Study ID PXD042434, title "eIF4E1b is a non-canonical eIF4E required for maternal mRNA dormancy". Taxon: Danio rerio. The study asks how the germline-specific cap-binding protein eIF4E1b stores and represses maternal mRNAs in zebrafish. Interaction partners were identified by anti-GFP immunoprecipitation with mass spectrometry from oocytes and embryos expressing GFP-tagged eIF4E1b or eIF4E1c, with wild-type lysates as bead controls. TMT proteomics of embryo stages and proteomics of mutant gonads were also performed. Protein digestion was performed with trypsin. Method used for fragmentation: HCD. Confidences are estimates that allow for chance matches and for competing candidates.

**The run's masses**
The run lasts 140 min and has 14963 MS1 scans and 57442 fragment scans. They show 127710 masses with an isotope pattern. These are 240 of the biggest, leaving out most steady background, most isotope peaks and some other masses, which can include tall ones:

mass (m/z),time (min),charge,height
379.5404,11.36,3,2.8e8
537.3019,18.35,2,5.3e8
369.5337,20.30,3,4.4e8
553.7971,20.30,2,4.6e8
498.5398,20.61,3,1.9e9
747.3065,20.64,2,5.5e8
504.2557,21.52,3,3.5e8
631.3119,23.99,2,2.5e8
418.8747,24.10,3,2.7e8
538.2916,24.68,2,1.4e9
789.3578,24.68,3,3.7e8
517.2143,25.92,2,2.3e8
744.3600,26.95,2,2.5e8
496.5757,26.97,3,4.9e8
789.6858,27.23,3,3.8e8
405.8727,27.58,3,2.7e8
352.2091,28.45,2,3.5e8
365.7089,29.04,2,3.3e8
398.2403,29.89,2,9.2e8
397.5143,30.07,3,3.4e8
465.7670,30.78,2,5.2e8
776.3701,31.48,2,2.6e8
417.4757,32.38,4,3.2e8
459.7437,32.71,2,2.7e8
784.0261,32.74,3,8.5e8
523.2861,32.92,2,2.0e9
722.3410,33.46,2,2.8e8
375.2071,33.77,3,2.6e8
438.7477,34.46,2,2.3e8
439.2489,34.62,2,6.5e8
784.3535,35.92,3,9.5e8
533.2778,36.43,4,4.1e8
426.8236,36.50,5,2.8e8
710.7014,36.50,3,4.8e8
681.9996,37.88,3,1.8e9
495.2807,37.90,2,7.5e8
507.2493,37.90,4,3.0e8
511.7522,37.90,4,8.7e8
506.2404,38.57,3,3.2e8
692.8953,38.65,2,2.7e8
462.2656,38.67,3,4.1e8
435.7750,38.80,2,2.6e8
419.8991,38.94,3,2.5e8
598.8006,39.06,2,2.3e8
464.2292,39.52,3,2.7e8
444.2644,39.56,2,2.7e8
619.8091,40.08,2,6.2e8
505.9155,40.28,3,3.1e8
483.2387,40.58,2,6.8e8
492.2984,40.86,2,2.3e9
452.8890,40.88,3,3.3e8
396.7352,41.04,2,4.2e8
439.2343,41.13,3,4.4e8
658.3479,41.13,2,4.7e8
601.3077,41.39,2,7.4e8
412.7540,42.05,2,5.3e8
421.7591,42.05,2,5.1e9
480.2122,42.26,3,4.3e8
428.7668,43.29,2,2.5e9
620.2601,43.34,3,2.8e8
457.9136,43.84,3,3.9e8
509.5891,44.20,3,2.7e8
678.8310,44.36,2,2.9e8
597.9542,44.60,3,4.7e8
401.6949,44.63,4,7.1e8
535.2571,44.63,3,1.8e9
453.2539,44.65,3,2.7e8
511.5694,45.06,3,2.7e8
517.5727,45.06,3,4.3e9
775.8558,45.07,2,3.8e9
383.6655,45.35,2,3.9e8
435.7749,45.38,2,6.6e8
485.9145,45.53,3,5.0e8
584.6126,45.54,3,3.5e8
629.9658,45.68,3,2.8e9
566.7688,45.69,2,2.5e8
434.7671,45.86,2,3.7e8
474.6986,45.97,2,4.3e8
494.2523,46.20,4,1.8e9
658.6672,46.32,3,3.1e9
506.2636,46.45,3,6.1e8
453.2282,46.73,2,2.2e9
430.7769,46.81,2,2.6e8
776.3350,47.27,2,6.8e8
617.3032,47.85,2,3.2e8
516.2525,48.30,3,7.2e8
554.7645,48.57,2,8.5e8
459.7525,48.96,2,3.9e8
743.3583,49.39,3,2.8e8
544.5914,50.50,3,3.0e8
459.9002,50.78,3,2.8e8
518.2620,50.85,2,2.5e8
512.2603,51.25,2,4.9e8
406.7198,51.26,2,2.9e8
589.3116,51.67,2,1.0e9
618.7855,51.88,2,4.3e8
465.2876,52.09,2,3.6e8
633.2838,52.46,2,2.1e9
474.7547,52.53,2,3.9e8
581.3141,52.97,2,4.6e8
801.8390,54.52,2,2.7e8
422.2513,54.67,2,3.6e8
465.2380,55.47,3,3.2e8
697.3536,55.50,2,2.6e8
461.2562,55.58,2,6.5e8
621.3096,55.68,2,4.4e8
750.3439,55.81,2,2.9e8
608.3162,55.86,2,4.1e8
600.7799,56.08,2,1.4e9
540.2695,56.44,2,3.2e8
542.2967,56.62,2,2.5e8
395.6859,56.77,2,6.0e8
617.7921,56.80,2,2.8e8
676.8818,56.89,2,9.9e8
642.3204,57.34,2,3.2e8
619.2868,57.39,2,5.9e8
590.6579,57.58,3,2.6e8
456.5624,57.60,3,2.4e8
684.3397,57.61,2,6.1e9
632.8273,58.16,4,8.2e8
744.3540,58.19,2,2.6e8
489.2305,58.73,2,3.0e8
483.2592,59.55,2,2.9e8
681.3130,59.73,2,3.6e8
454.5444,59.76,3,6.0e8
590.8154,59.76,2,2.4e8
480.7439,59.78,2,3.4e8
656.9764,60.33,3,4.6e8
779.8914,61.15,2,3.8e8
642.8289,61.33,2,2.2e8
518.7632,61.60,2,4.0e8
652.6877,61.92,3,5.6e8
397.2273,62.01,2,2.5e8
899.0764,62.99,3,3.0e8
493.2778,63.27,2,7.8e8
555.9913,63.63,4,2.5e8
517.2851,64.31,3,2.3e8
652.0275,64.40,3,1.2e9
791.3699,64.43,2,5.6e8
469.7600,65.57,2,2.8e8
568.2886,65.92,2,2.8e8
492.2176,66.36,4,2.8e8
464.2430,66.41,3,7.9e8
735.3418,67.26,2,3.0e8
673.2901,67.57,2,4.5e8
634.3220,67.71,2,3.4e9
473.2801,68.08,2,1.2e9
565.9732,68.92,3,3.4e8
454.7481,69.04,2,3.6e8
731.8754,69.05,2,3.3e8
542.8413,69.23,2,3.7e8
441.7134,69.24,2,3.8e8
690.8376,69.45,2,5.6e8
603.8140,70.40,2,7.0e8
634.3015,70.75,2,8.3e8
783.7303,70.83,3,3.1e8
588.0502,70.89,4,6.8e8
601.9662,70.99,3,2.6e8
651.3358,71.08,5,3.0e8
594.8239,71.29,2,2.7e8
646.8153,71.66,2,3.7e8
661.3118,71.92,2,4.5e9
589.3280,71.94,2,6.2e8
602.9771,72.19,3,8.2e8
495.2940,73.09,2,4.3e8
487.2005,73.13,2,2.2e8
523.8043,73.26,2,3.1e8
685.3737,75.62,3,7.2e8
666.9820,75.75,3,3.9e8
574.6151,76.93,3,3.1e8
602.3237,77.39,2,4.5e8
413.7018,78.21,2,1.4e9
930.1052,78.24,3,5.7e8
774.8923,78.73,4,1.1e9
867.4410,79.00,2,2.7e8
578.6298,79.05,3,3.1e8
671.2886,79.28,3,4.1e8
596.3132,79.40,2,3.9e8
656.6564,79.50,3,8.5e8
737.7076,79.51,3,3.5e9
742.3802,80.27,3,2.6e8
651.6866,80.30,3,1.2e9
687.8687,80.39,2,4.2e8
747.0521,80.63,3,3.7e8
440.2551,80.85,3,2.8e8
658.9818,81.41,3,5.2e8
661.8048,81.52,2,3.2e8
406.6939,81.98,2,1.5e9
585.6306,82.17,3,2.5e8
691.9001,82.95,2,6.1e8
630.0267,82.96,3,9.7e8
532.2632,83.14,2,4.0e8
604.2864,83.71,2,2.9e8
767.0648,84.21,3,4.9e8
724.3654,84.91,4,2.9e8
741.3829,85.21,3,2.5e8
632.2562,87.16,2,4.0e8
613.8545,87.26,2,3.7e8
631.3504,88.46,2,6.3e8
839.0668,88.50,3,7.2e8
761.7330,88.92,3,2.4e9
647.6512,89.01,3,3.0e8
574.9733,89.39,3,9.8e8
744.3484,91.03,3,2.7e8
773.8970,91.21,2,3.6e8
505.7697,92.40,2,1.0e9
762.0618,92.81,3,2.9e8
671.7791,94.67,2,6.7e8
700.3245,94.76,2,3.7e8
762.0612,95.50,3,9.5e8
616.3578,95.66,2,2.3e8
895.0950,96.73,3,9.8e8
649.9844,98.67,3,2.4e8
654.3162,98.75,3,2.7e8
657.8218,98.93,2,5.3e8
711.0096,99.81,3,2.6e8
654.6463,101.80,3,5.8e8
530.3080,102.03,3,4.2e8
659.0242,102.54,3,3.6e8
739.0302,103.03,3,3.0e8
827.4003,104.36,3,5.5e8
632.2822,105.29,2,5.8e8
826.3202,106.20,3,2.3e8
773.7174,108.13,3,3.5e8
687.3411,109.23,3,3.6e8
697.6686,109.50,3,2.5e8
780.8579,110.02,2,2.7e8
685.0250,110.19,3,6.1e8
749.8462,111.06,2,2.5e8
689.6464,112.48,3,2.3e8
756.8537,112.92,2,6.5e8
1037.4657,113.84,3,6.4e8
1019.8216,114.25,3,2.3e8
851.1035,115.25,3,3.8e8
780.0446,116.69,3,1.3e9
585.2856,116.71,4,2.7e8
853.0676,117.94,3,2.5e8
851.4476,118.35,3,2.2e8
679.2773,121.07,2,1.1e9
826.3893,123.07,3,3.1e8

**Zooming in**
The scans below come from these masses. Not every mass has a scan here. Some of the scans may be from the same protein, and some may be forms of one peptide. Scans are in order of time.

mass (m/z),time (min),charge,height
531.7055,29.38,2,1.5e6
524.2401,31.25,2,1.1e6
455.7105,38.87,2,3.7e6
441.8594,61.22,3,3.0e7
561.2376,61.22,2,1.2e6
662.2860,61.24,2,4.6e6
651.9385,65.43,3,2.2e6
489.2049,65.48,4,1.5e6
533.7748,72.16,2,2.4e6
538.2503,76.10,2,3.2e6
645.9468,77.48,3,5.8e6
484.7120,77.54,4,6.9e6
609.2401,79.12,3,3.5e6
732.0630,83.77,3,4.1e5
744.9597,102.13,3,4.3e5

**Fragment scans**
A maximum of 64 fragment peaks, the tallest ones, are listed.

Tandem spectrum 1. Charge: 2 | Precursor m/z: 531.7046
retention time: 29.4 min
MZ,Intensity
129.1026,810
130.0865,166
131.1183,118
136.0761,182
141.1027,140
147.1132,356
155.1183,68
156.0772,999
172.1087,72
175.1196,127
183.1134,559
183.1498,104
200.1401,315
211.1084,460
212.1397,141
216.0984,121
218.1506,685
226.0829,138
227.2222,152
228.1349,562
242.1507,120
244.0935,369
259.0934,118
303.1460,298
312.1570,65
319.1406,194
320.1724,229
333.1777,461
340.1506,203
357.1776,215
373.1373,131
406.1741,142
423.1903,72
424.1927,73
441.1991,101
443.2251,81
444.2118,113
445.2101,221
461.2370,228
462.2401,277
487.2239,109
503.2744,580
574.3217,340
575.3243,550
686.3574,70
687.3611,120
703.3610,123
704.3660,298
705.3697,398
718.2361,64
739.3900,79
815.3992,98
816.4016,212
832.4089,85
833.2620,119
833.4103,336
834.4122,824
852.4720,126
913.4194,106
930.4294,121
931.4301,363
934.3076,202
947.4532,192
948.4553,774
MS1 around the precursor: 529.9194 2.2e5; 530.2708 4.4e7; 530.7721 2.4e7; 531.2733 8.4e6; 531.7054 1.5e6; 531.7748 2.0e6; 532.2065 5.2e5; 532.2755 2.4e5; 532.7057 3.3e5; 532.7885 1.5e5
Call: KTDC[+45.9877]YSYH
Chance of being right: 0.90
What each peak is:
136.0761 imm. Y
156.0772 y1
212.1397 b2-H2O
319.1406 y2
406.1741 y3
718.2361 y5
833.2620 y6
934.3076 y7

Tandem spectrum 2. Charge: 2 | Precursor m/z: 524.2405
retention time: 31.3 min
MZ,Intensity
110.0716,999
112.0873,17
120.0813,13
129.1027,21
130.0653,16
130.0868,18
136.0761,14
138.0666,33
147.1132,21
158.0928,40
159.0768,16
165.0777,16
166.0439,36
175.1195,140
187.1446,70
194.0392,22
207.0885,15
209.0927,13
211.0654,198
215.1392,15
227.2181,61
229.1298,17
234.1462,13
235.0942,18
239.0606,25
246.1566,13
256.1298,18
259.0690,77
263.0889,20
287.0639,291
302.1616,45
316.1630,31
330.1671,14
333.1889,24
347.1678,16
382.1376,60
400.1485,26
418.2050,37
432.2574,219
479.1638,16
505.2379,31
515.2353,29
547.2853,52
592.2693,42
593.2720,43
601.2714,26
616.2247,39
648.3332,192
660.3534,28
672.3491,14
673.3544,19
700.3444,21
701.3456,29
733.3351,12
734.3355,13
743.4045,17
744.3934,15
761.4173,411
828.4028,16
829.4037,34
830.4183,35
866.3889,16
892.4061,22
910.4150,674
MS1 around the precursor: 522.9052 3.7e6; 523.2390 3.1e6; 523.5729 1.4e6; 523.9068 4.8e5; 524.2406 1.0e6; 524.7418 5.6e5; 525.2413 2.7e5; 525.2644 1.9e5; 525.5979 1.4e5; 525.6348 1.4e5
Call: HC[+45.9877]LTDVSAR
Chance of being right: 0.90
What each peak is:
110.0716 imm. H
112.0873 imm. R-NH3
158.0928 y1-NH3
159.0768 internal-SA
175.1195 y1
187.1446 internal-LT-CO
215.1392 internal-LT
229.1298 y2-NH3
235.0942 internal-C[+45.9877]L-CO
246.1566 y2
259.0690 a2
263.0889 internal-C[+45.9877]L
287.0639 b2
316.1630 y3-NH3
330.1671 internal-LTD
333.1889 y3
382.1376 b3-H2O
400.1485 b3
432.2574 y4
479.1638 internal-C[+45.9877]LTD
515.2353 prec-H2O(2+)
547.2853 y5
616.2247 b5
648.3332 y6
743.4045 y7-H2O
744.3934 y7-NH3
761.4173 y7
892.4061 y8-H2O
910.4150 y8

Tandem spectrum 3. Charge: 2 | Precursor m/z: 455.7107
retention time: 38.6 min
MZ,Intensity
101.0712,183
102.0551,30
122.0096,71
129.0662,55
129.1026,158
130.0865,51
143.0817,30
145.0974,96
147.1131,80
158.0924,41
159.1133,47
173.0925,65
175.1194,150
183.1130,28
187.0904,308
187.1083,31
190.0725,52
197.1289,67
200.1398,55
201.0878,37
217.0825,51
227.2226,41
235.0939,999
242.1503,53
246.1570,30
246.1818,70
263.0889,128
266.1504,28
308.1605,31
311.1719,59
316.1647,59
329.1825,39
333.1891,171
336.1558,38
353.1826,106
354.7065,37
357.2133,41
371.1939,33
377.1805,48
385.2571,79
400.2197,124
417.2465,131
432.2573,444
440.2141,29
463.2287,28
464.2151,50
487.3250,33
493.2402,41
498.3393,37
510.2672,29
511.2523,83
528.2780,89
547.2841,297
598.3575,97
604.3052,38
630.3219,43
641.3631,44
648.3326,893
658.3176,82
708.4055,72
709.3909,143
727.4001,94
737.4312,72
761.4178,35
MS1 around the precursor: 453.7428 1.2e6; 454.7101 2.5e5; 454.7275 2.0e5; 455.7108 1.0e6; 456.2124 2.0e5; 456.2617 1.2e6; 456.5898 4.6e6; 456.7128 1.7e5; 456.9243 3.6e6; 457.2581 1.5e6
Relative to scan 2, this peptide measures about 137.06 Da lighter. The peaks in common include that scan's y1, y2, y3, y4, y5, y6 and y7. Moved by the same mass: scan 2's b3 to 263.0889 (b2 here).
Call: C[+45.9877]LTDVSAR
Chance of being right: 0.90
What each peak is:
122.0096 a1
158.0924 y1-NH3
159.1133 internal-VS-CO
175.1194 y1
187.1083 internal-VS
217.0825 internal-TD
235.0939 a2
246.1570 y2
263.0889 b2
316.1647 y3-NH3
333.1891 y3
432.2573 y4
547.2841 y5
630.3219 y6-H2O
648.3326 y6
761.4178 y7

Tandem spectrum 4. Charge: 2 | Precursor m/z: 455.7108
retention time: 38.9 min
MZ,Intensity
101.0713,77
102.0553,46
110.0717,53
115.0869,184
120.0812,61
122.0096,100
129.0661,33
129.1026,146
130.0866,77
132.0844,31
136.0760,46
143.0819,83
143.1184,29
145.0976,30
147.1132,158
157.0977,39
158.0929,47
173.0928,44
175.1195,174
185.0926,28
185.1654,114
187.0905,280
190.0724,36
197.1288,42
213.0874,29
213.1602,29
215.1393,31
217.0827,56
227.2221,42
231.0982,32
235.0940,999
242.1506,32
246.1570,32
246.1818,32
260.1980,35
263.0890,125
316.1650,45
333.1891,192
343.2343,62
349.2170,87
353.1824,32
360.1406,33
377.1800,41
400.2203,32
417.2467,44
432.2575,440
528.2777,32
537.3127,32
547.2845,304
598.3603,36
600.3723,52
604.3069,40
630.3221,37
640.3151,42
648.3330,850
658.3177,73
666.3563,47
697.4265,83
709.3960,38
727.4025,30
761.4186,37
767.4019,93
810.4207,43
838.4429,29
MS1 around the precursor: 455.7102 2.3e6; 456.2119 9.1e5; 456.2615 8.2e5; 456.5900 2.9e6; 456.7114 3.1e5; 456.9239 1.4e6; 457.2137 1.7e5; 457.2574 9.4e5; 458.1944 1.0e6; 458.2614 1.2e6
Same precursor as scan 3 and at about the same time. The peaks in common include scan 3's b2, y1, y2, y3, y4, y5, y6 and y7.
Call: C[+45.9877]LTDVSAR
Chance of being right: 0.90
What each peak is:
122.0096 a1
158.0929 y1-NH3
175.1195 y1
197.1288 internal-LT-H2O
215.1393 internal-LT
217.0827 internal-TD
235.0940 a2
246.1570 y2
263.0890 b2
316.1650 y3-NH3
333.1891 y3
432.2575 y4
547.2845 y5
630.3221 y6-H2O
648.3330 y6
761.4186 y7

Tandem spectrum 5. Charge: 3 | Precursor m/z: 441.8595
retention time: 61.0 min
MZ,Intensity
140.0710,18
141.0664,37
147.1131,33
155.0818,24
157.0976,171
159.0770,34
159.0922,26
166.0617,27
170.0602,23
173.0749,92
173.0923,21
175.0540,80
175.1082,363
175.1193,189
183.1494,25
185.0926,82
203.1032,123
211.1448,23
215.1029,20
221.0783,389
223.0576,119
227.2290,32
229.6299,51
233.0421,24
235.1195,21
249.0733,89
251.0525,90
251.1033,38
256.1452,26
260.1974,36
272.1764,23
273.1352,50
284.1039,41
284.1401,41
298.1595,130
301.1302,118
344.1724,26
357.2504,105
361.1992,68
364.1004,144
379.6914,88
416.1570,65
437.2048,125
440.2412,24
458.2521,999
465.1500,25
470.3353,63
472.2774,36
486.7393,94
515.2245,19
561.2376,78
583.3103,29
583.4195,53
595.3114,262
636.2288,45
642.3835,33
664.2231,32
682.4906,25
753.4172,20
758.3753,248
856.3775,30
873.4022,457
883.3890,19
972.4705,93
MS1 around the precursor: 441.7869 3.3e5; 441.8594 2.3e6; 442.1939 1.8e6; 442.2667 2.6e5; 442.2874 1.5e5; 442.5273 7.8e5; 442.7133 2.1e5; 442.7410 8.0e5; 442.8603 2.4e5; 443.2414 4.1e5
Call: TTC[+45.9877]VDYHPWR
Chance of being right: 0.90
What each peak is:
159.0922 imm. W
175.1082 a2
175.1193 y1
185.0926 b2-H2O
203.1032 b2
215.1029 internal-VD
221.0783 internal-C[+45.9877]V-CO
223.0576 internal-TC[+45.9877]-CO
229.6299 y3(2+)
233.0421 internal-TC[+45.9877]-H2O
235.1195 internal-HP
249.0733 internal-C[+45.9877]V
251.0525 internal-TC[+45.9877]
256.1452 internal-PW-CO
273.1352 internal-YH-CO
284.1401 internal-PW
298.1595 y4(2+)
301.1302 internal-YH
344.1724 y2-NH3
361.1992 y2
364.1004 internal-C[+45.9877]VD
379.6914 y5(2+)
416.1570 internal-DYH
437.2048 y6(2+)
440.2412 y3-H2O
458.2521 y3
465.1500 internal-TC[+45.9877]VD
486.7393 y7(2+)
515.2245 internal-VDYH
561.2376 y8(2+)
595.3114 y4
758.3753 y5
856.3775 y6-NH3
873.4022 y6
972.4705 y7
Apparently also in the isolation window: EAVILPIK (2+, m/z 441.79): y1 147.1131, y2 260.1974, y3 357.2504, y4 470.3353, y5 583.4195, y6 682.4906

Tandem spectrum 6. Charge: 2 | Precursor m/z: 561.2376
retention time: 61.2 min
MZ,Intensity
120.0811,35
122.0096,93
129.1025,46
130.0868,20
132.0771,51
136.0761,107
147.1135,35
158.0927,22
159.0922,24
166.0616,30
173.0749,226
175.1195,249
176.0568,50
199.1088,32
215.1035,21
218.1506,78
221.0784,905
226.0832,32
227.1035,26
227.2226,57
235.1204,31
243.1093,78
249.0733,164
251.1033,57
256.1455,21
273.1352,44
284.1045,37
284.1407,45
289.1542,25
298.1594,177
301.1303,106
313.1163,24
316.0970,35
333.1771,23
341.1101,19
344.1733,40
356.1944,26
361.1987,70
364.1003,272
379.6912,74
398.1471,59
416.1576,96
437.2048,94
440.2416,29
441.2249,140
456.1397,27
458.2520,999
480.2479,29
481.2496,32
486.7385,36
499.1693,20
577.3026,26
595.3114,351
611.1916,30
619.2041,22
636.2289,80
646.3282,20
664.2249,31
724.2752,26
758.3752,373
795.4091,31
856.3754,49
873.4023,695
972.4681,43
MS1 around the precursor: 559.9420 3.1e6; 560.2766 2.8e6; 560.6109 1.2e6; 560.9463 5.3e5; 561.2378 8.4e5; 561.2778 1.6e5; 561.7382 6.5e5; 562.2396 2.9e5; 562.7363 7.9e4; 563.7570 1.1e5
Against scan 5, this peptide measures about 202.10 Da lighter. The two peak together, so the shorter may have broken off the longer in the ion source. Recurring here: scan 5's y4, y4(2+), y5, y5(2+), y6, y6(2+), y7 and y7(2+).
Call: C[+45.9877]VDYHPWR
Chance of being right: 0.90
What each peak is:
122.0096 a1
136.0761 imm. Y
158.0927 y1-NH3
159.0922 imm. W
175.1195 y1
215.1035 internal-VD
221.0784 a2
235.1204 internal-HP
249.0733 b2
256.1455 internal-PW-CO
273.1352 internal-YH-CO
284.1407 internal-PW
298.1594 y4(2+)
301.1303 internal-YH
344.1733 y2-NH3
361.1987 y2
364.1003 b3
379.6912 y5(2+)
416.1576 internal-DYH
437.2048 y6(2+)
440.2416 y3-H2O
441.2249 y3-NH3
458.2520 y3
486.7385 y7(2+)
577.3026 y4-H2O
595.3114 y4
636.2289 a5
664.2249 b5
758.3752 y5
856.3754 y6-NH3
873.4023 y6
972.4681 y7

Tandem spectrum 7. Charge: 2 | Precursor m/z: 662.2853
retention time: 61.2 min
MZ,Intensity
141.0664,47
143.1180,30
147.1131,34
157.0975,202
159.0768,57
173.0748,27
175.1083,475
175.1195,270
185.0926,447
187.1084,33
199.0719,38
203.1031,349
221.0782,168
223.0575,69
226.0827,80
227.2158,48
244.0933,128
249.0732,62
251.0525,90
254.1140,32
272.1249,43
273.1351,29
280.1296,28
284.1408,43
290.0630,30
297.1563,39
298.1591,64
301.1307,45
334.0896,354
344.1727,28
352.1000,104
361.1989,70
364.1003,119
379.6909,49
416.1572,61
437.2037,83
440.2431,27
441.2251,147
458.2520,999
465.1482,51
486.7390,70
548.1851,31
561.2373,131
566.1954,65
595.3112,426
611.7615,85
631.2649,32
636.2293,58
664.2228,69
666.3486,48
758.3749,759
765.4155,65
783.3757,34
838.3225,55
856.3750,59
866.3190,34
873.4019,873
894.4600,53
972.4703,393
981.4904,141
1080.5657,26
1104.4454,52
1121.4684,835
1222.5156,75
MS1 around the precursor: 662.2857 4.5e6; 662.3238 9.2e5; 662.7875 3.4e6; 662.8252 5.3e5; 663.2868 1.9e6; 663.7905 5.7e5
Same neutral mass as scan 5, in a different charge state and at about the same time. Shared peaks include scan 5's y4, y5, y5(2+), y6, y6(2+), y7, y7(2+) and y8(2+).
Call: TTC[+45.9877]VDYHPWR
Chance of being right: 0.90
What each peak is:
175.1083 a2
175.1195 y1
185.0926 b2-H2O
203.1031 b2
221.0782 internal-C[+45.9877]V-CO
223.0575 internal-TC[+45.9877]-CO
249.0732 internal-C[+45.9877]V
251.0525 internal-TC[+45.9877]
273.1351 internal-YH-CO
284.1408 internal-PW
301.1307 internal-YH
334.0896 b3-H2O
344.1727 y2-NH3
352.1000 b3
361.1989 y2
364.1003 internal-C[+45.9877]VD
379.6909 y5(2+)
416.1572 internal-DYH
437.2037 y6(2+)
440.2431 y3-H2O
441.2251 y3-NH3
458.2520 y3
465.1482 internal-TC[+45.9877]VD
486.7390 y7(2+)
548.1851 b5-H2O
561.2373 y8(2+)
566.1954 b5
595.3112 y4
611.7615 y9(2+)
758.3749 y5
838.3225 a7
856.3750 y6-NH3
866.3190 b7
873.4019 y6
972.4703 y7
1104.4454 y8-NH3
1121.4684 y8
1222.5156 y9

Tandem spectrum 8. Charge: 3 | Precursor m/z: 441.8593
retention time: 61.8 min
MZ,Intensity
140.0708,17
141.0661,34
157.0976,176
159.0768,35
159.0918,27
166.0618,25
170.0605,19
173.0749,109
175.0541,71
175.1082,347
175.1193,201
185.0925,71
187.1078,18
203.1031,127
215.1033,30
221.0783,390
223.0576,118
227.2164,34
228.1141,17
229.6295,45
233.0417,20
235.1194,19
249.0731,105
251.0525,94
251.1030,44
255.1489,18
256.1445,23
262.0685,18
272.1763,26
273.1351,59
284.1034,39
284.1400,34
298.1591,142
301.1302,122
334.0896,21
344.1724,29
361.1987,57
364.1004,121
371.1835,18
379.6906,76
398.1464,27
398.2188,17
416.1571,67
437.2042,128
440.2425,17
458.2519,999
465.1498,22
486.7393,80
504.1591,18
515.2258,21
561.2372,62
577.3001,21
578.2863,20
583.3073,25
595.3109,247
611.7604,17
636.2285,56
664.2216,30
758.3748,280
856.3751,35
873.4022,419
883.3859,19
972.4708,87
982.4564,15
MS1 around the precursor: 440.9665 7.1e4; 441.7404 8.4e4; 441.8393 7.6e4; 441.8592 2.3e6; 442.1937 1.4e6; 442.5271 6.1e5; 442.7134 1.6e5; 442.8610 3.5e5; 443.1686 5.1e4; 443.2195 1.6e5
The same neutral mass as scan 7, at another charge. Recurring here: that scan's y5, y5(2+), y6, y6(2+), y7, y7(2+), y8(2+) and y9(2+).
Call: TTC[+45.9877]VDYHPWR
Chance of being right: 0.90
What each peak is:
159.0918 imm. W
175.1082 a2
175.1193 y1
185.0925 b2-H2O
187.1078 internal-VD-CO
203.1031 b2
215.1033 internal-VD
221.0783 internal-C[+45.9877]V-CO
223.0576 internal-TC[+45.9877]-CO
229.6295 y3(2+)
233.0417 internal-TC[+45.9877]-H2O
235.1194 internal-HP
249.0731 internal-C[+45.9877]V
251.0525 internal-TC[+45.9877]
256.1445 internal-PW-CO
273.1351 internal-YH-CO
284.1400 internal-PW
298.1591 y4(2+)
301.1302 internal-YH
334.0896 b3-H2O
344.1724 y2-NH3
361.1987 y2
364.1004 internal-C[+45.9877]VD
379.6906 y5(2+)
416.1571 internal-DYH
437.2042 y6(2+)
440.2425 y3-H2O
458.2519 y3
465.1498 internal-TC[+45.9877]VD
486.7393 y7(2+)
515.2258 internal-VDYH
561.2372 y8(2+)
577.3001 y4-H2O
578.2863 y4-NH3
595.3109 y4
611.7604 y9(2+)
758.3748 y5
856.3751 y6-NH3
873.4022 y6
972.4708 y7

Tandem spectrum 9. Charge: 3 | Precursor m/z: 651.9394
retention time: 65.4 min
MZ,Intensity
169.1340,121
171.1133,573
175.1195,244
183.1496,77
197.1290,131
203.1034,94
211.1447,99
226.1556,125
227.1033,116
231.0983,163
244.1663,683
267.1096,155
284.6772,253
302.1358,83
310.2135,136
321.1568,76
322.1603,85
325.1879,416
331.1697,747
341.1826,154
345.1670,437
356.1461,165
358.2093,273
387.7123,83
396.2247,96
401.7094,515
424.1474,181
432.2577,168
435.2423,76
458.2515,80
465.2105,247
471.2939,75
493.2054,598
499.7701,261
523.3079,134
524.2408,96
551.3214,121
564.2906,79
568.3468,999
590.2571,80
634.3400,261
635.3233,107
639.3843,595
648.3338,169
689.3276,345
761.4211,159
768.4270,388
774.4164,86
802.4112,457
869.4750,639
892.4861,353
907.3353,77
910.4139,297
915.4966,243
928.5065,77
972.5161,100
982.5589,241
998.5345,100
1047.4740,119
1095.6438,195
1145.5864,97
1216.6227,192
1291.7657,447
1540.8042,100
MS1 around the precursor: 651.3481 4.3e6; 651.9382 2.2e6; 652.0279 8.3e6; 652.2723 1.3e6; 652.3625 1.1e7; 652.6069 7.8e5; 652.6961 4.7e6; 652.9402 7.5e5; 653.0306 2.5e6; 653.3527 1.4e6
Against scan 2, the neutral mass is about 906.33 Da heavier. The peaks in common include scan 2's y1, y4, y6, y7 and y8.
Call: KTDC[+45.9877]YSYHC[+45.9877]LTDVSAR
Chance of being right: 0.90
What each peak is:
175.1195 y1
432.2577 y4
524.2408 y9(2+)
648.3338 y6
761.4211 y7
907.3353 b7
910.4139 y8
1047.4740 y9
Apparently also in the isolation window: VAPEEHPVLLTEAPLNPK (3+, m/z 652.03): b2 171.1133, y2 244.1663, y3 358.2093, y4 471.2939, y5 568.3468, y6 639.3843, y7 768.4270, y8 869.4750, b9 972.5161, y9 982.5589, y10 1095.6438, y12 1291.7657

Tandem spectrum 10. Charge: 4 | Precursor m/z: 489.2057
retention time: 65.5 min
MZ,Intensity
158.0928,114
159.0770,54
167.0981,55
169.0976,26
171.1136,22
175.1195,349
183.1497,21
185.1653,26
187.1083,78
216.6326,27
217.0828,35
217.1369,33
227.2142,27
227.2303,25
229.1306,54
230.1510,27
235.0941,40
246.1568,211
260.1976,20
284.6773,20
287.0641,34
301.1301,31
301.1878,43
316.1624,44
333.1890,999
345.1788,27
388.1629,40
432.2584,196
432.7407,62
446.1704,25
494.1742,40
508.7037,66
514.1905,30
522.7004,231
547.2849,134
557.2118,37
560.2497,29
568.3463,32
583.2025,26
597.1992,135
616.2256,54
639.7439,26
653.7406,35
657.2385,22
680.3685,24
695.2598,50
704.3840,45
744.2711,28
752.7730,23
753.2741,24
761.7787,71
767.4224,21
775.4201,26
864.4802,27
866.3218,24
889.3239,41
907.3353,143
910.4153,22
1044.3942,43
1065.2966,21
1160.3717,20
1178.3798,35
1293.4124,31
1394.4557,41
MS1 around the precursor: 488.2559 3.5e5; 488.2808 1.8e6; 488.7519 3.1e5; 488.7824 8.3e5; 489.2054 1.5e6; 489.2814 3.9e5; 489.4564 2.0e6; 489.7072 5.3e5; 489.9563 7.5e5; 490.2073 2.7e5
The same neutral mass as scan 9, at another charge and at about the same time. Shared peaks include that scan's b7, y1, y4 and y8.
Call: KTDC[+45.9877]YSYHC[+45.9877]LTDVSAR
Chance of being right: 0.90
What each peak is:
158.0928 y1-NH3
159.0770 internal-SA
167.0981 y3(2+)
169.0976 internal-VS-H2O
175.1195 y1
187.1083 internal-VS
216.6326 y4(2+)
217.0828 internal-TD
229.1306 y2-NH3
230.1510 b2
246.1568 y2
287.0641 internal-HC[+45.9877]
301.1301 internal-YH
316.1624 y3-NH3
333.1890 y3
345.1788 b3
388.1629 internal-SYH
432.2584 y4
494.1742 b4
514.1905 b8-NH3(2+)
522.7004 b8(2+)
547.2849 y5
597.1992 b9(2+)
653.7406 b10(2+)
657.2385 b5
695.2598 b11-H2O(2+)
744.2711 b6
752.7730 b12-H2O(2+)
753.2741 b12-H2O(2+) 13C
761.7787 b12(2+)
889.3239 b7-H2O
907.3353 b7
910.4153 y8
1044.3942 b8

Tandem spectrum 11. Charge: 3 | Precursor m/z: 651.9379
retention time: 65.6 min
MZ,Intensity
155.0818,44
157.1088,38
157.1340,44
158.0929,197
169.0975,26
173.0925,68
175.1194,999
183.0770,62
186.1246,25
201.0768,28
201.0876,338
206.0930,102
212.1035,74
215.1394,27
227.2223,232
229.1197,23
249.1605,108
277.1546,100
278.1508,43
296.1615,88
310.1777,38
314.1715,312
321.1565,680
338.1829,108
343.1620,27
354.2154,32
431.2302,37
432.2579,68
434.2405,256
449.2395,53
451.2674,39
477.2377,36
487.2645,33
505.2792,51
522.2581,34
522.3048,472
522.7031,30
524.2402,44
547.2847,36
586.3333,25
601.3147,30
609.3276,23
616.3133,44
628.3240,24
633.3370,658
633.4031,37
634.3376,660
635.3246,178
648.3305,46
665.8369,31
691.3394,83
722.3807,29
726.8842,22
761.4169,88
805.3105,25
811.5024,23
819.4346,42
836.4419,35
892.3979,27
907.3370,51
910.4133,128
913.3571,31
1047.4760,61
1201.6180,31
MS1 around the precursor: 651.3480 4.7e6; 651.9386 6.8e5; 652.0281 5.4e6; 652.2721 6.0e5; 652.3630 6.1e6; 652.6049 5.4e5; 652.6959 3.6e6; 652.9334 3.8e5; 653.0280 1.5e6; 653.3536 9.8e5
Same neutral mass as scan 10, at another charge and at about the same time. Shared peaks include scan 10's b7, b8(2+), y1, y4, y5 and y8.
Call: KTDC[+45.9877]YSYHC[+45.9877]LTDVSAR
Chance of being right: 0.90
What each peak is:
157.1088 y1-H2O
158.0929 y1-NH3
173.0925 b3(2+)
175.1194 y1
432.2579 y4
522.7031 b8(2+)
524.2402 y9(2+)
547.2847 y5
648.3305 y6
761.4169 y7
892.3979 y8-H2O
907.3370 b7
910.4133 y8
913.3571 y15(2+)
1047.4760 y9

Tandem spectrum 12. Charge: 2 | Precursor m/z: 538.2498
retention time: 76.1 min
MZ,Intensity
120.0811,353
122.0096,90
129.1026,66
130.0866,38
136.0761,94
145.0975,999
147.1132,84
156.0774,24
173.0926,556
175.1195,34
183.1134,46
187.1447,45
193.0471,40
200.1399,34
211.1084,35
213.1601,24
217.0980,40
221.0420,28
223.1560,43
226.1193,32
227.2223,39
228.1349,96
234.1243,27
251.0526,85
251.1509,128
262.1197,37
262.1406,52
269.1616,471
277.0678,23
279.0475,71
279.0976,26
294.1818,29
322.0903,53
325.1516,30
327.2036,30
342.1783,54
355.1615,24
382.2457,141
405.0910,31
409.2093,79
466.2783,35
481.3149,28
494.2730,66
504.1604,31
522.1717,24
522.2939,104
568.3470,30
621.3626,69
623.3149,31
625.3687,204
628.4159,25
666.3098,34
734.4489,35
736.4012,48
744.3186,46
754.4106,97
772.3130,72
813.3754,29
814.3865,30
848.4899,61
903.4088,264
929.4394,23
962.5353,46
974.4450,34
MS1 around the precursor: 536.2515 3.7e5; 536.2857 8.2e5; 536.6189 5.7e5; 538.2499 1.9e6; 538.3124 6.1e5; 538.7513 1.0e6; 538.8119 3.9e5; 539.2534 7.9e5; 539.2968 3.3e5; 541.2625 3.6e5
Call: TAC[+45.9877]EGSVLHL
Chance of being right: 0.90
What each peak is:
145.0975 a2
173.0926 b2
193.0471 internal-AC[+45.9877]-CO
213.1601 internal-VL
221.0420 internal-AC[+45.9877]
251.0526 internal-C[+45.9877]E-CO
251.1509 y2-H2O
269.1616 y2
279.0475 internal-C[+45.9877]E
322.0903 b3
382.2457 y3
481.3149 y4
568.3470 y5
625.3687 y6
736.4012 y7-H2O
754.4106 y7
903.4088 y8
974.4450 y9

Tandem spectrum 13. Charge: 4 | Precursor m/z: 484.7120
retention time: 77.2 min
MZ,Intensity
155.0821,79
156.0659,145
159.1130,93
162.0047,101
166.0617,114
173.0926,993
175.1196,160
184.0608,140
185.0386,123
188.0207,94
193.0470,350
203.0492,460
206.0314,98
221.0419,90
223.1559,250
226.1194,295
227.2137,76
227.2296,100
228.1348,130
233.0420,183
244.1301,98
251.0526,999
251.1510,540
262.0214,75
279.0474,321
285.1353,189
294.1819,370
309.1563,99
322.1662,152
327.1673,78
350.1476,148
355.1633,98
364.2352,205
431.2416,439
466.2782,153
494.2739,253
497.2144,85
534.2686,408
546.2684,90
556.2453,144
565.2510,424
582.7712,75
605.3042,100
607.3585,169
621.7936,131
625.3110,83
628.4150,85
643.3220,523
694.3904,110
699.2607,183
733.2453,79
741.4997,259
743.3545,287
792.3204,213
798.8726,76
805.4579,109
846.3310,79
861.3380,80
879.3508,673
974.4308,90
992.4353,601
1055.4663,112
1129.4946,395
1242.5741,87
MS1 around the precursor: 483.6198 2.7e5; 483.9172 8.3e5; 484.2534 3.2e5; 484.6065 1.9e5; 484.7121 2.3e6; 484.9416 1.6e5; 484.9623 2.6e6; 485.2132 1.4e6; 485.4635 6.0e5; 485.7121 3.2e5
Relative to scan 12, the neutral mass is about 860.33 Da heavier. Recurring here: that scan's b2. Shifted by that mass: that scan's y2 to 1129.4946 (y9 here), y3 to 1242.5741 (y10 here).
Call: TAC[+45.9877]EGSVLHLSC[+45.9877]PDHFK
Chance of being right: 0.90
What each peak is:
155.0821 b2-H2O
173.0926 b2
193.0470 internal-AC[+45.9877]-CO
221.0419 internal-AC[+45.9877]
223.1559 internal-LH-CO
226.1194 internal-GSV-H2O
244.1301 internal-GSV
251.0526 internal-C[+45.9877]E-CO
251.1510 internal-LH
279.0474 internal-C[+45.9877]E
285.1353 internal-HF
294.1819 y2
322.1662 y5(2+)
350.1476 internal-PDH
364.2352 internal-LHL
431.2416 y3
497.2144 internal-PDHF
546.2684 y4
556.2453 y9-H2O(2+)
565.2510 y9(2+)
621.7936 y10(2+)
625.3110 y5-H2O
643.3220 y5
743.3545 y13(2+)
792.3204 y6
798.8726 y14-H2O(2+)
861.3380 y7-H2O
879.3508 y7
974.4308 y8-H2O
992.4353 y8
1129.4946 y9
1242.5741 y10

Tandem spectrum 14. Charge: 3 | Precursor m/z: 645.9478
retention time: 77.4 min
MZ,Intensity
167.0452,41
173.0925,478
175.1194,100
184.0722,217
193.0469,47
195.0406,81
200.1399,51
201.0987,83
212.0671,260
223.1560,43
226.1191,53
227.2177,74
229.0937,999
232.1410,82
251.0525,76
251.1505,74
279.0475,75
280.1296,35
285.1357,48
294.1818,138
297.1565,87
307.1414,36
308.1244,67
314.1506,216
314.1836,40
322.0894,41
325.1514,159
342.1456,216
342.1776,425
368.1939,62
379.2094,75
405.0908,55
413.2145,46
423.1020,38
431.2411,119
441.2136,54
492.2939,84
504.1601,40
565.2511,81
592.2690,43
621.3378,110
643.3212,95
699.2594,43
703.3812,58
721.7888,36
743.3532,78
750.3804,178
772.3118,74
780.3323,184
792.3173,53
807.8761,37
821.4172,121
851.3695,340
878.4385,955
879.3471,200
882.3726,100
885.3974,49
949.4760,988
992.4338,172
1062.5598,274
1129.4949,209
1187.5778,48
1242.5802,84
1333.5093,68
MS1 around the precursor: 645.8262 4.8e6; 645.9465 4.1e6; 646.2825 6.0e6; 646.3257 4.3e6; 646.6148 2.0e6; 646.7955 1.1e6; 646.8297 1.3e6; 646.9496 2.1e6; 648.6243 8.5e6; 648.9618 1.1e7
The same neutral mass as scan 13, in a different charge state and at about the same time. Shared peaks include that scan's y5, y6, y7, y8, y9, y9(2+), y10 and y13(2+).
Call: TAC[+45.9877]EGSVLHLSC[+45.9877]PDHFK
Chance of being right: 0.90
What each peak is:
173.0925 b2
294.1818 y2
322.0894 b3
431.2411 y3
565.2511 y9(2+)
643.3212 y5
743.3532 y13(2+)
792.3173 y6
807.8761 y14(2+)
879.3471 y7
882.3726 y15(2+)
992.4338 y8
1129.4949 y9
1242.5802 y10
Apparently also in the isolation window: NNLAGAEELFGR (2+, m/z 645.83): y1 175.1194, b2 229.0937, y2 232.1410, b3 342.1776, y3 379.2094, b4 413.2145, y4 492.2939, y5 621.3378, y6 750.3804, y7 821.4172, y8 878.4385, y9 949.4760, y10 1062.5598

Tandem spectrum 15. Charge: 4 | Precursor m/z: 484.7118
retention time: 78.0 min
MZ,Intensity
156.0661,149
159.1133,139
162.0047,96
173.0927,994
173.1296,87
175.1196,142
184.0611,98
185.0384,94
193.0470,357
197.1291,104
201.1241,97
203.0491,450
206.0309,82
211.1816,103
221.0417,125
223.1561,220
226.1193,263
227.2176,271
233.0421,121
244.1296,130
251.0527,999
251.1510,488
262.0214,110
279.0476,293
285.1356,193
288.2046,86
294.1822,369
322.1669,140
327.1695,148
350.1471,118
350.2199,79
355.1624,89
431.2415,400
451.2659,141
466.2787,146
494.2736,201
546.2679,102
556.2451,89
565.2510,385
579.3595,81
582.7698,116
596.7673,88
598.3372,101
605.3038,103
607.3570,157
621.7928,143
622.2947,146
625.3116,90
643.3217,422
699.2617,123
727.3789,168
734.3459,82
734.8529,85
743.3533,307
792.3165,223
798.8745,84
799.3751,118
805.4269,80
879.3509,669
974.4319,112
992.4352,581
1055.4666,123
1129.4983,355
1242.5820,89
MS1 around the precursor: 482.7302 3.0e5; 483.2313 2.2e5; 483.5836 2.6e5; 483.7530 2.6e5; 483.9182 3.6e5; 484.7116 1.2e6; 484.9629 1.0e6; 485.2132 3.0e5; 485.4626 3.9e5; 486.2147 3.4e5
The same precursor as scan 13. Shared peaks include that scan's y6, y7, y8, y9, y9(2+), y10, y10(2+) and y13(2+).
Call: TAC[+45.9877]EGSVLHLSC[+45.9877]PDHFK
Chance of being right: 0.90
What each peak is:
173.0927 b2
173.1296 internal-LS-CO
193.0470 internal-AC[+45.9877]-CO
201.1241 internal-LS
221.0417 internal-AC[+45.9877]
223.1561 internal-LH-CO
226.1193 internal-GSV-H2O
244.1296 internal-GSV
251.0527 internal-C[+45.9877]E-CO
251.1510 internal-LH
279.0476 internal-C[+45.9877]E
285.1356 internal-HF
294.1822 y2
322.1669 y5(2+)
350.1471 internal-PDH
350.2199 internal-VLH
431.2415 y3
451.2659 internal-LHLS
546.2679 y4
556.2451 y9-H2O(2+)
565.2510 y9(2+)
621.7928 y10(2+)
622.2947 y10(2+) 13C
625.3116 y5-H2O
643.3217 y5
734.3459 y13-H2O(2+)
734.8529 y13-H2O(2+) 13C
743.3533 y13(2+)
792.3165 y6
798.8745 y14-H2O(2+)
799.3751 y14-H2O(2+) 13C
879.3509 y7
974.4319 y8-H2O
992.4352 y8
1129.4983 y9
1242.5820 y10

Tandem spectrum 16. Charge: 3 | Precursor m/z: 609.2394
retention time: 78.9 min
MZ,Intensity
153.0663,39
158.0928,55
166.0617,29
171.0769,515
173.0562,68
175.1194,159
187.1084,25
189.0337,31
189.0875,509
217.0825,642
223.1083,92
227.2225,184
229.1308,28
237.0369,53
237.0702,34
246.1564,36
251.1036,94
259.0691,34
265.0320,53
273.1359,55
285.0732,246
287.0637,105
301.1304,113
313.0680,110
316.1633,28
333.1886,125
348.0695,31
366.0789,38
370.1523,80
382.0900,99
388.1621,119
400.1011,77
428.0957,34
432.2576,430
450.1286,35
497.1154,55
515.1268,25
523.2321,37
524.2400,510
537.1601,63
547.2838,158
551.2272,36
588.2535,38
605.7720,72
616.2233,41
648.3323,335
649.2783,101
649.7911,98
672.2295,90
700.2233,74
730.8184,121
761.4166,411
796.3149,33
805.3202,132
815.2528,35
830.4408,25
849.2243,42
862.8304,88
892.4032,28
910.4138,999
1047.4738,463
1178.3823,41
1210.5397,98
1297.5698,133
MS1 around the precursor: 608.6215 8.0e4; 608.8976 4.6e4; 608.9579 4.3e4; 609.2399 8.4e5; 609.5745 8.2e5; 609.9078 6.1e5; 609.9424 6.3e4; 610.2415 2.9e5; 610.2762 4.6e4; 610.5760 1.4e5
Relative to scan 11, this peptide measures about 128.10 Da lighter. Recurring here: scan 11's y1, y4, y5, y6, y7, y8, y9 and y9(2+).
Call: TDC[+45.9877]YSYHC[+45.9877]LTDVSAR
Chance of being right: 0.90
What each peak is:
158.0928 y1-NH3
175.1194 y1
187.1084 internal-VS
189.0875 a2
217.0825 b2
223.1083 internal-YS-CO
229.1308 y2-NH3
237.0369 internal-DC[+45.9877]-CO
246.1564 y2
251.1036 internal-YS
259.0691 internal-HC[+45.9877]-CO
265.0320 internal-DC[+45.9877]
273.1359 internal-YH-CO
285.0732 internal-C[+45.9877]Y-CO
287.0637 internal-HC[+45.9877]
301.1304 internal-YH
313.0680 internal-C[+45.9877]Y
316.1633 y3-NH3
333.1886 y3
348.0695 b3-H2O
366.0789 b3
370.1523 internal-SYH-H2O
382.0900 internal-C[+45.9877]YS-H2O
388.1621 internal-SYH
400.1011 internal-C[+45.9877]YS
428.0957 internal-DC[+45.9877]Y
432.2576 y4
450.1286 internal-YHC[+45.9877]
515.1268 internal-DC[+45.9877]YS
524.2400 y9(2+)
537.1601 internal-SYHC[+45.9877]
547.2838 y5
551.2272 internal-YSYH
605.7720 y10(2+)
648.3323 y6
730.8184 y12(2+)
761.4166 y7
796.3149 y13-H2O(2+)
805.3202 y13(2+)
862.8304 y14(2+)
892.4032 y8-H2O
910.4138 y8
1047.4738 y9
1178.3823 b9
1210.5397 y10
1297.5698 y11

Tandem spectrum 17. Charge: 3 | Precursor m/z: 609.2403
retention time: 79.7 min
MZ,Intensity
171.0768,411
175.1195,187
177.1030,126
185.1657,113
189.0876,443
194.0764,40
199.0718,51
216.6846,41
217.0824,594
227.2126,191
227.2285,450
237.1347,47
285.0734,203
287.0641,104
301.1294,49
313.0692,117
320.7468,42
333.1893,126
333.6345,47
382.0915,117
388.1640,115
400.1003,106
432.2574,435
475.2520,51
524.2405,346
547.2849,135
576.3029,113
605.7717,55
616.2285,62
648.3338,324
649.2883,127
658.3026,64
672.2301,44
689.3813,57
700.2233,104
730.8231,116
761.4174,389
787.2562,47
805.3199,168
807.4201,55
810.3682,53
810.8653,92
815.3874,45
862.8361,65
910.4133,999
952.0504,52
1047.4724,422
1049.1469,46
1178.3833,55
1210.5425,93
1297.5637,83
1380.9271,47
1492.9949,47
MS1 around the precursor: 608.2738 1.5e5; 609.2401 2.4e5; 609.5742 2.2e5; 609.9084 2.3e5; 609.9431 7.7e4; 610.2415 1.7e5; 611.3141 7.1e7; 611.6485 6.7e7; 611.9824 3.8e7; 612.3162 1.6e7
Same precursor as scan 16. Shared peaks include that scan's y9, y9(2+), y10, y10(2+), y11, y12(2+), y13(2+) and y14(2+).
Call: TDC[+45.9877]YSYHC[+45.9877]LTDVSAR
Chance of being right: 0.90
What each peak is:
175.1195 y1
189.0876 a2
199.0718 b2-H2O
217.0824 b2
285.0734 internal-C[+45.9877]Y-CO
287.0641 internal-HC[+45.9877]
301.1294 internal-YH
313.0692 internal-C[+45.9877]Y
333.1893 y3
382.0915 internal-C[+45.9877]YS-H2O
388.1640 internal-SYH
400.1003 internal-C[+45.9877]YS
432.2574 y4
524.2405 y9(2+)
547.2849 y5
605.7717 y10(2+)
648.3338 y6
649.2883 y11(2+)
730.8231 y12(2+)
761.4174 y7
805.3199 y13(2+)
862.8361 y14(2+)
910.4133 y8
1047.4724 y9
1178.3833 b9
1210.5425 y10
1297.5637 y11

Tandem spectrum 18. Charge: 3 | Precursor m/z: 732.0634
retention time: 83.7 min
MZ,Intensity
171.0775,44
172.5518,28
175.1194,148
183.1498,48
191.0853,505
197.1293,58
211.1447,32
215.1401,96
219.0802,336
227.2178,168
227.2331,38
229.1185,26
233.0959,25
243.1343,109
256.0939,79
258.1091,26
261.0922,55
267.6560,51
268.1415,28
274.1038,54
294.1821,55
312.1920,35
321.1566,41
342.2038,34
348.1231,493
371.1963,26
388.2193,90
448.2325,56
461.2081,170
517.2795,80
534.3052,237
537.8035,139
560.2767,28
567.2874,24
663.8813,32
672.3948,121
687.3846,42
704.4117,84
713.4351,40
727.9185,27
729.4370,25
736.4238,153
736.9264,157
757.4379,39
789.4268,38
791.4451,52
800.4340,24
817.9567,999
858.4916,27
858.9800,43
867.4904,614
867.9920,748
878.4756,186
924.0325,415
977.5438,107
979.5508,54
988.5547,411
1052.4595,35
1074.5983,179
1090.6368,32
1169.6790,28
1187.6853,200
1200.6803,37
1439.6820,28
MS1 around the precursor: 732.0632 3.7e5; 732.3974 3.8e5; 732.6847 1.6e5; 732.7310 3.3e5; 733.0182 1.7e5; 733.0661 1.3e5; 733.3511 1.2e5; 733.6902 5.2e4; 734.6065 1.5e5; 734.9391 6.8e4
Call: SMELVYQRPLVSSGIPVYR
Chance of being right: 0.99
What each peak is:
175.1194 y1
183.1498 internal-PL-CO
191.0853 a2
197.1293 internal-PV
211.1447 internal-PL
215.1401 internal-EL-CO
219.0802 b2
233.0959 internal-ME-CO
243.1343 internal-EL
261.0922 internal-ME
267.6560 y4(2+)
321.1566 y2-NH3
342.2038 internal-ELV
348.1231 b3
448.2325 internal-YQR
461.2081 b4
517.2795 y4-NH3
534.3052 y4
560.2767 b5
663.8813 y12-NH3(2+)
672.3948 y12(2+)
687.3846 y6-NH3
704.4117 y6
727.9185 y13-NH3(2+)
736.4238 y13(2+)
736.9264 y13(2+) 13C
791.4451 y7
817.9567 y14(2+)
858.4916 y15-H2O(2+)
858.9800 y15-NH3(2+)
867.4904 y15(2+)
867.9920 y15(2+) 13C
878.4756 y8
924.0325 y16(2+)
977.5438 y9
979.5508 y17-H2O(2+)
988.5547 y17(2+)
1090.6368 y10
1169.6790 y11-H2O
1187.6853 y11

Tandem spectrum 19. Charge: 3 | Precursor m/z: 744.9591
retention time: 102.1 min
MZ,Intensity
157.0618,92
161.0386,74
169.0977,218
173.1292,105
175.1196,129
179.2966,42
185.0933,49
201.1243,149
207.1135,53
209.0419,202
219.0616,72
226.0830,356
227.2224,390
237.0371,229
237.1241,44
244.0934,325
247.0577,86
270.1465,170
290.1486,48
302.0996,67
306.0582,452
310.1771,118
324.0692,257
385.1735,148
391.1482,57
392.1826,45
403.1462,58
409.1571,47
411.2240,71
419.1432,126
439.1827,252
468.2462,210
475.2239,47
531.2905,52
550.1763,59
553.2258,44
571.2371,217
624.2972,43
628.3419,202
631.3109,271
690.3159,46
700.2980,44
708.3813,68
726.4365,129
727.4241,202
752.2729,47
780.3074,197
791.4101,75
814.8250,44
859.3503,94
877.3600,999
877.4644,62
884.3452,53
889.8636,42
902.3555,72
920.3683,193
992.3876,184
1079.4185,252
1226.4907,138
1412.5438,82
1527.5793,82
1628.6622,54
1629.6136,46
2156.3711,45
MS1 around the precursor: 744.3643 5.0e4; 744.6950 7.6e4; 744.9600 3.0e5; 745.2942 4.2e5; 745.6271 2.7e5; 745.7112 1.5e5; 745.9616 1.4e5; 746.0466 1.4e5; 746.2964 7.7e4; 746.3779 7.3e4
Call: SC[+45.9877]SIPATN[+0.9840]GEFSDPC[+45.9877]YGTYK
Chance of being right: 0.90
What each peak is:
169.0977 internal-PA
173.1292 internal-SI-CO
201.1243 internal-SI
209.0419 a2
219.0616 internal-PC[+45.9877]-CO
237.0371 b2
247.0577 internal-PC[+45.9877]
270.1465 internal-PAT
302.0996 internal-N[+0.9840]GE
306.0582 b3-H2O
310.1771 y2
324.0692 b3
385.1735 internal-PATN[+0.9840]
403.1462 internal-TN[+0.9840]GE
411.2240 y3
419.1432 b4-H2O
439.1827 y7(2+)
468.2462 y4
571.2371 internal-PATN[+0.9840]GE
631.3109 y5
780.3074 y6
814.8250 y14(2+)
859.3503 y7-H2O
877.3600 y7
889.8636 y16-H2O(2+)
992.3876 y8
1079.4185 y9
1226.4907 y10
1412.5438 y12
1527.5793 y13

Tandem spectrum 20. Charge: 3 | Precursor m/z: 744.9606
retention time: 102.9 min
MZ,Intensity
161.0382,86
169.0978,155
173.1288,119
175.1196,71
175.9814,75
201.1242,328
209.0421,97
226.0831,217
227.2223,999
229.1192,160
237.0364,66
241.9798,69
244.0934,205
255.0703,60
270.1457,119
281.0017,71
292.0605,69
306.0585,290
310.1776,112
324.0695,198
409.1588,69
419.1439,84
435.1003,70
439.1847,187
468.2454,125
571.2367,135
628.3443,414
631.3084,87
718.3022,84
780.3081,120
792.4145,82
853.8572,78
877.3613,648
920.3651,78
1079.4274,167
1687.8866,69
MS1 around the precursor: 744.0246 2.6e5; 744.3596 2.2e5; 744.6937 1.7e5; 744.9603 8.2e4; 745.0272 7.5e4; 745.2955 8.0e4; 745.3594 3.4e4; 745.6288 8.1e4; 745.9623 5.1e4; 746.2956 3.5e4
The same precursor as scan 19. The peaks in common include scan 19's b3, y2, y4, y5, y6, y7, y7(2+) and y9.
Call: SC[+45.9877]SIPATN[+0.9840]GEFSDPC[+45.9877]YGTYK
Chance of being right: 0.90
What each peak is:
209.0421 a2
237.0364 b2
270.1457 internal-PAT
306.0585 b3-H2O
310.1776 y2
324.0695 b3
419.1439 b4-H2O
439.1847 y7(2+)
468.2454 y4
571.2367 internal-PATN[+0.9840]GE
631.3084 y5
780.3081 y6
877.3613 y7
1079.4274 y9

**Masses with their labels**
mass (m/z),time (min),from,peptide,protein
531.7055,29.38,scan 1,KTDC[+45.9877]YSYH,si:ch211-12h2.8
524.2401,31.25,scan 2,HC[+45.9877]LTDVSAR,si:ch211-12h2.8
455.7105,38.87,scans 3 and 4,C[+45.9877]LTDVSAR,si:ch211-12h2.8
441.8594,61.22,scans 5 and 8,TTC[+45.9877]VDYHPWR,si:ch211-12h2.8
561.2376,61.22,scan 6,C[+45.9877]VDYHPWR,si:ch211-12h2.8
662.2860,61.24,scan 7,TTC[+45.9877]VDYHPWR,si:ch211-12h2.8
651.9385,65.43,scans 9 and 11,KTDC[+45.9877]YSYHC[+45.9877]LTDVSAR,si:ch211-12h2.8
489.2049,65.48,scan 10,KTDC[+45.9877]YSYHC[+45.9877]LTDVSAR,si:ch211-12h2.8
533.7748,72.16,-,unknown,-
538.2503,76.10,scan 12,TAC[+45.9877]EGSVLHL,si:ch211-12h2.8
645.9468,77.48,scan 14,TAC[+45.9877]EGSVLHLSC[+45.9877]PDHFK,si:ch211-12h2.8
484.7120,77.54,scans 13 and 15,TAC[+45.9877]EGSVLHLSC[+45.9877]PDHFK,si:ch211-12h2.8
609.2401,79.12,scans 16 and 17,TDC[+45.9877]YSYHC[+45.9877]LTDVSAR,si:ch211-12h2.8
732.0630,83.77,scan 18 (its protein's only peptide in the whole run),SMELVYQRPLVSSGIPVYR,scarb1 (rests on one peptide)
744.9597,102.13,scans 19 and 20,SC[+45.9877]SIPATN[+0.9840]GEFSDPC[+45.9877]YGTYK,si:ch211-12h2.8

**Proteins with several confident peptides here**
- Scans 1, 2, 3, 4, 5, 6, 7, 8, 9, 10, 11, 12, 13, 14, 15, 16, 17, 19 and 20: 10 peptides of Uncharacterized protein LOC100126138 precursor (si:ch211-12h2.8, A0A8N7UZ82). These scans cover residues 83-99, 113-122, 126-141 and 147-166 of its 179 residues.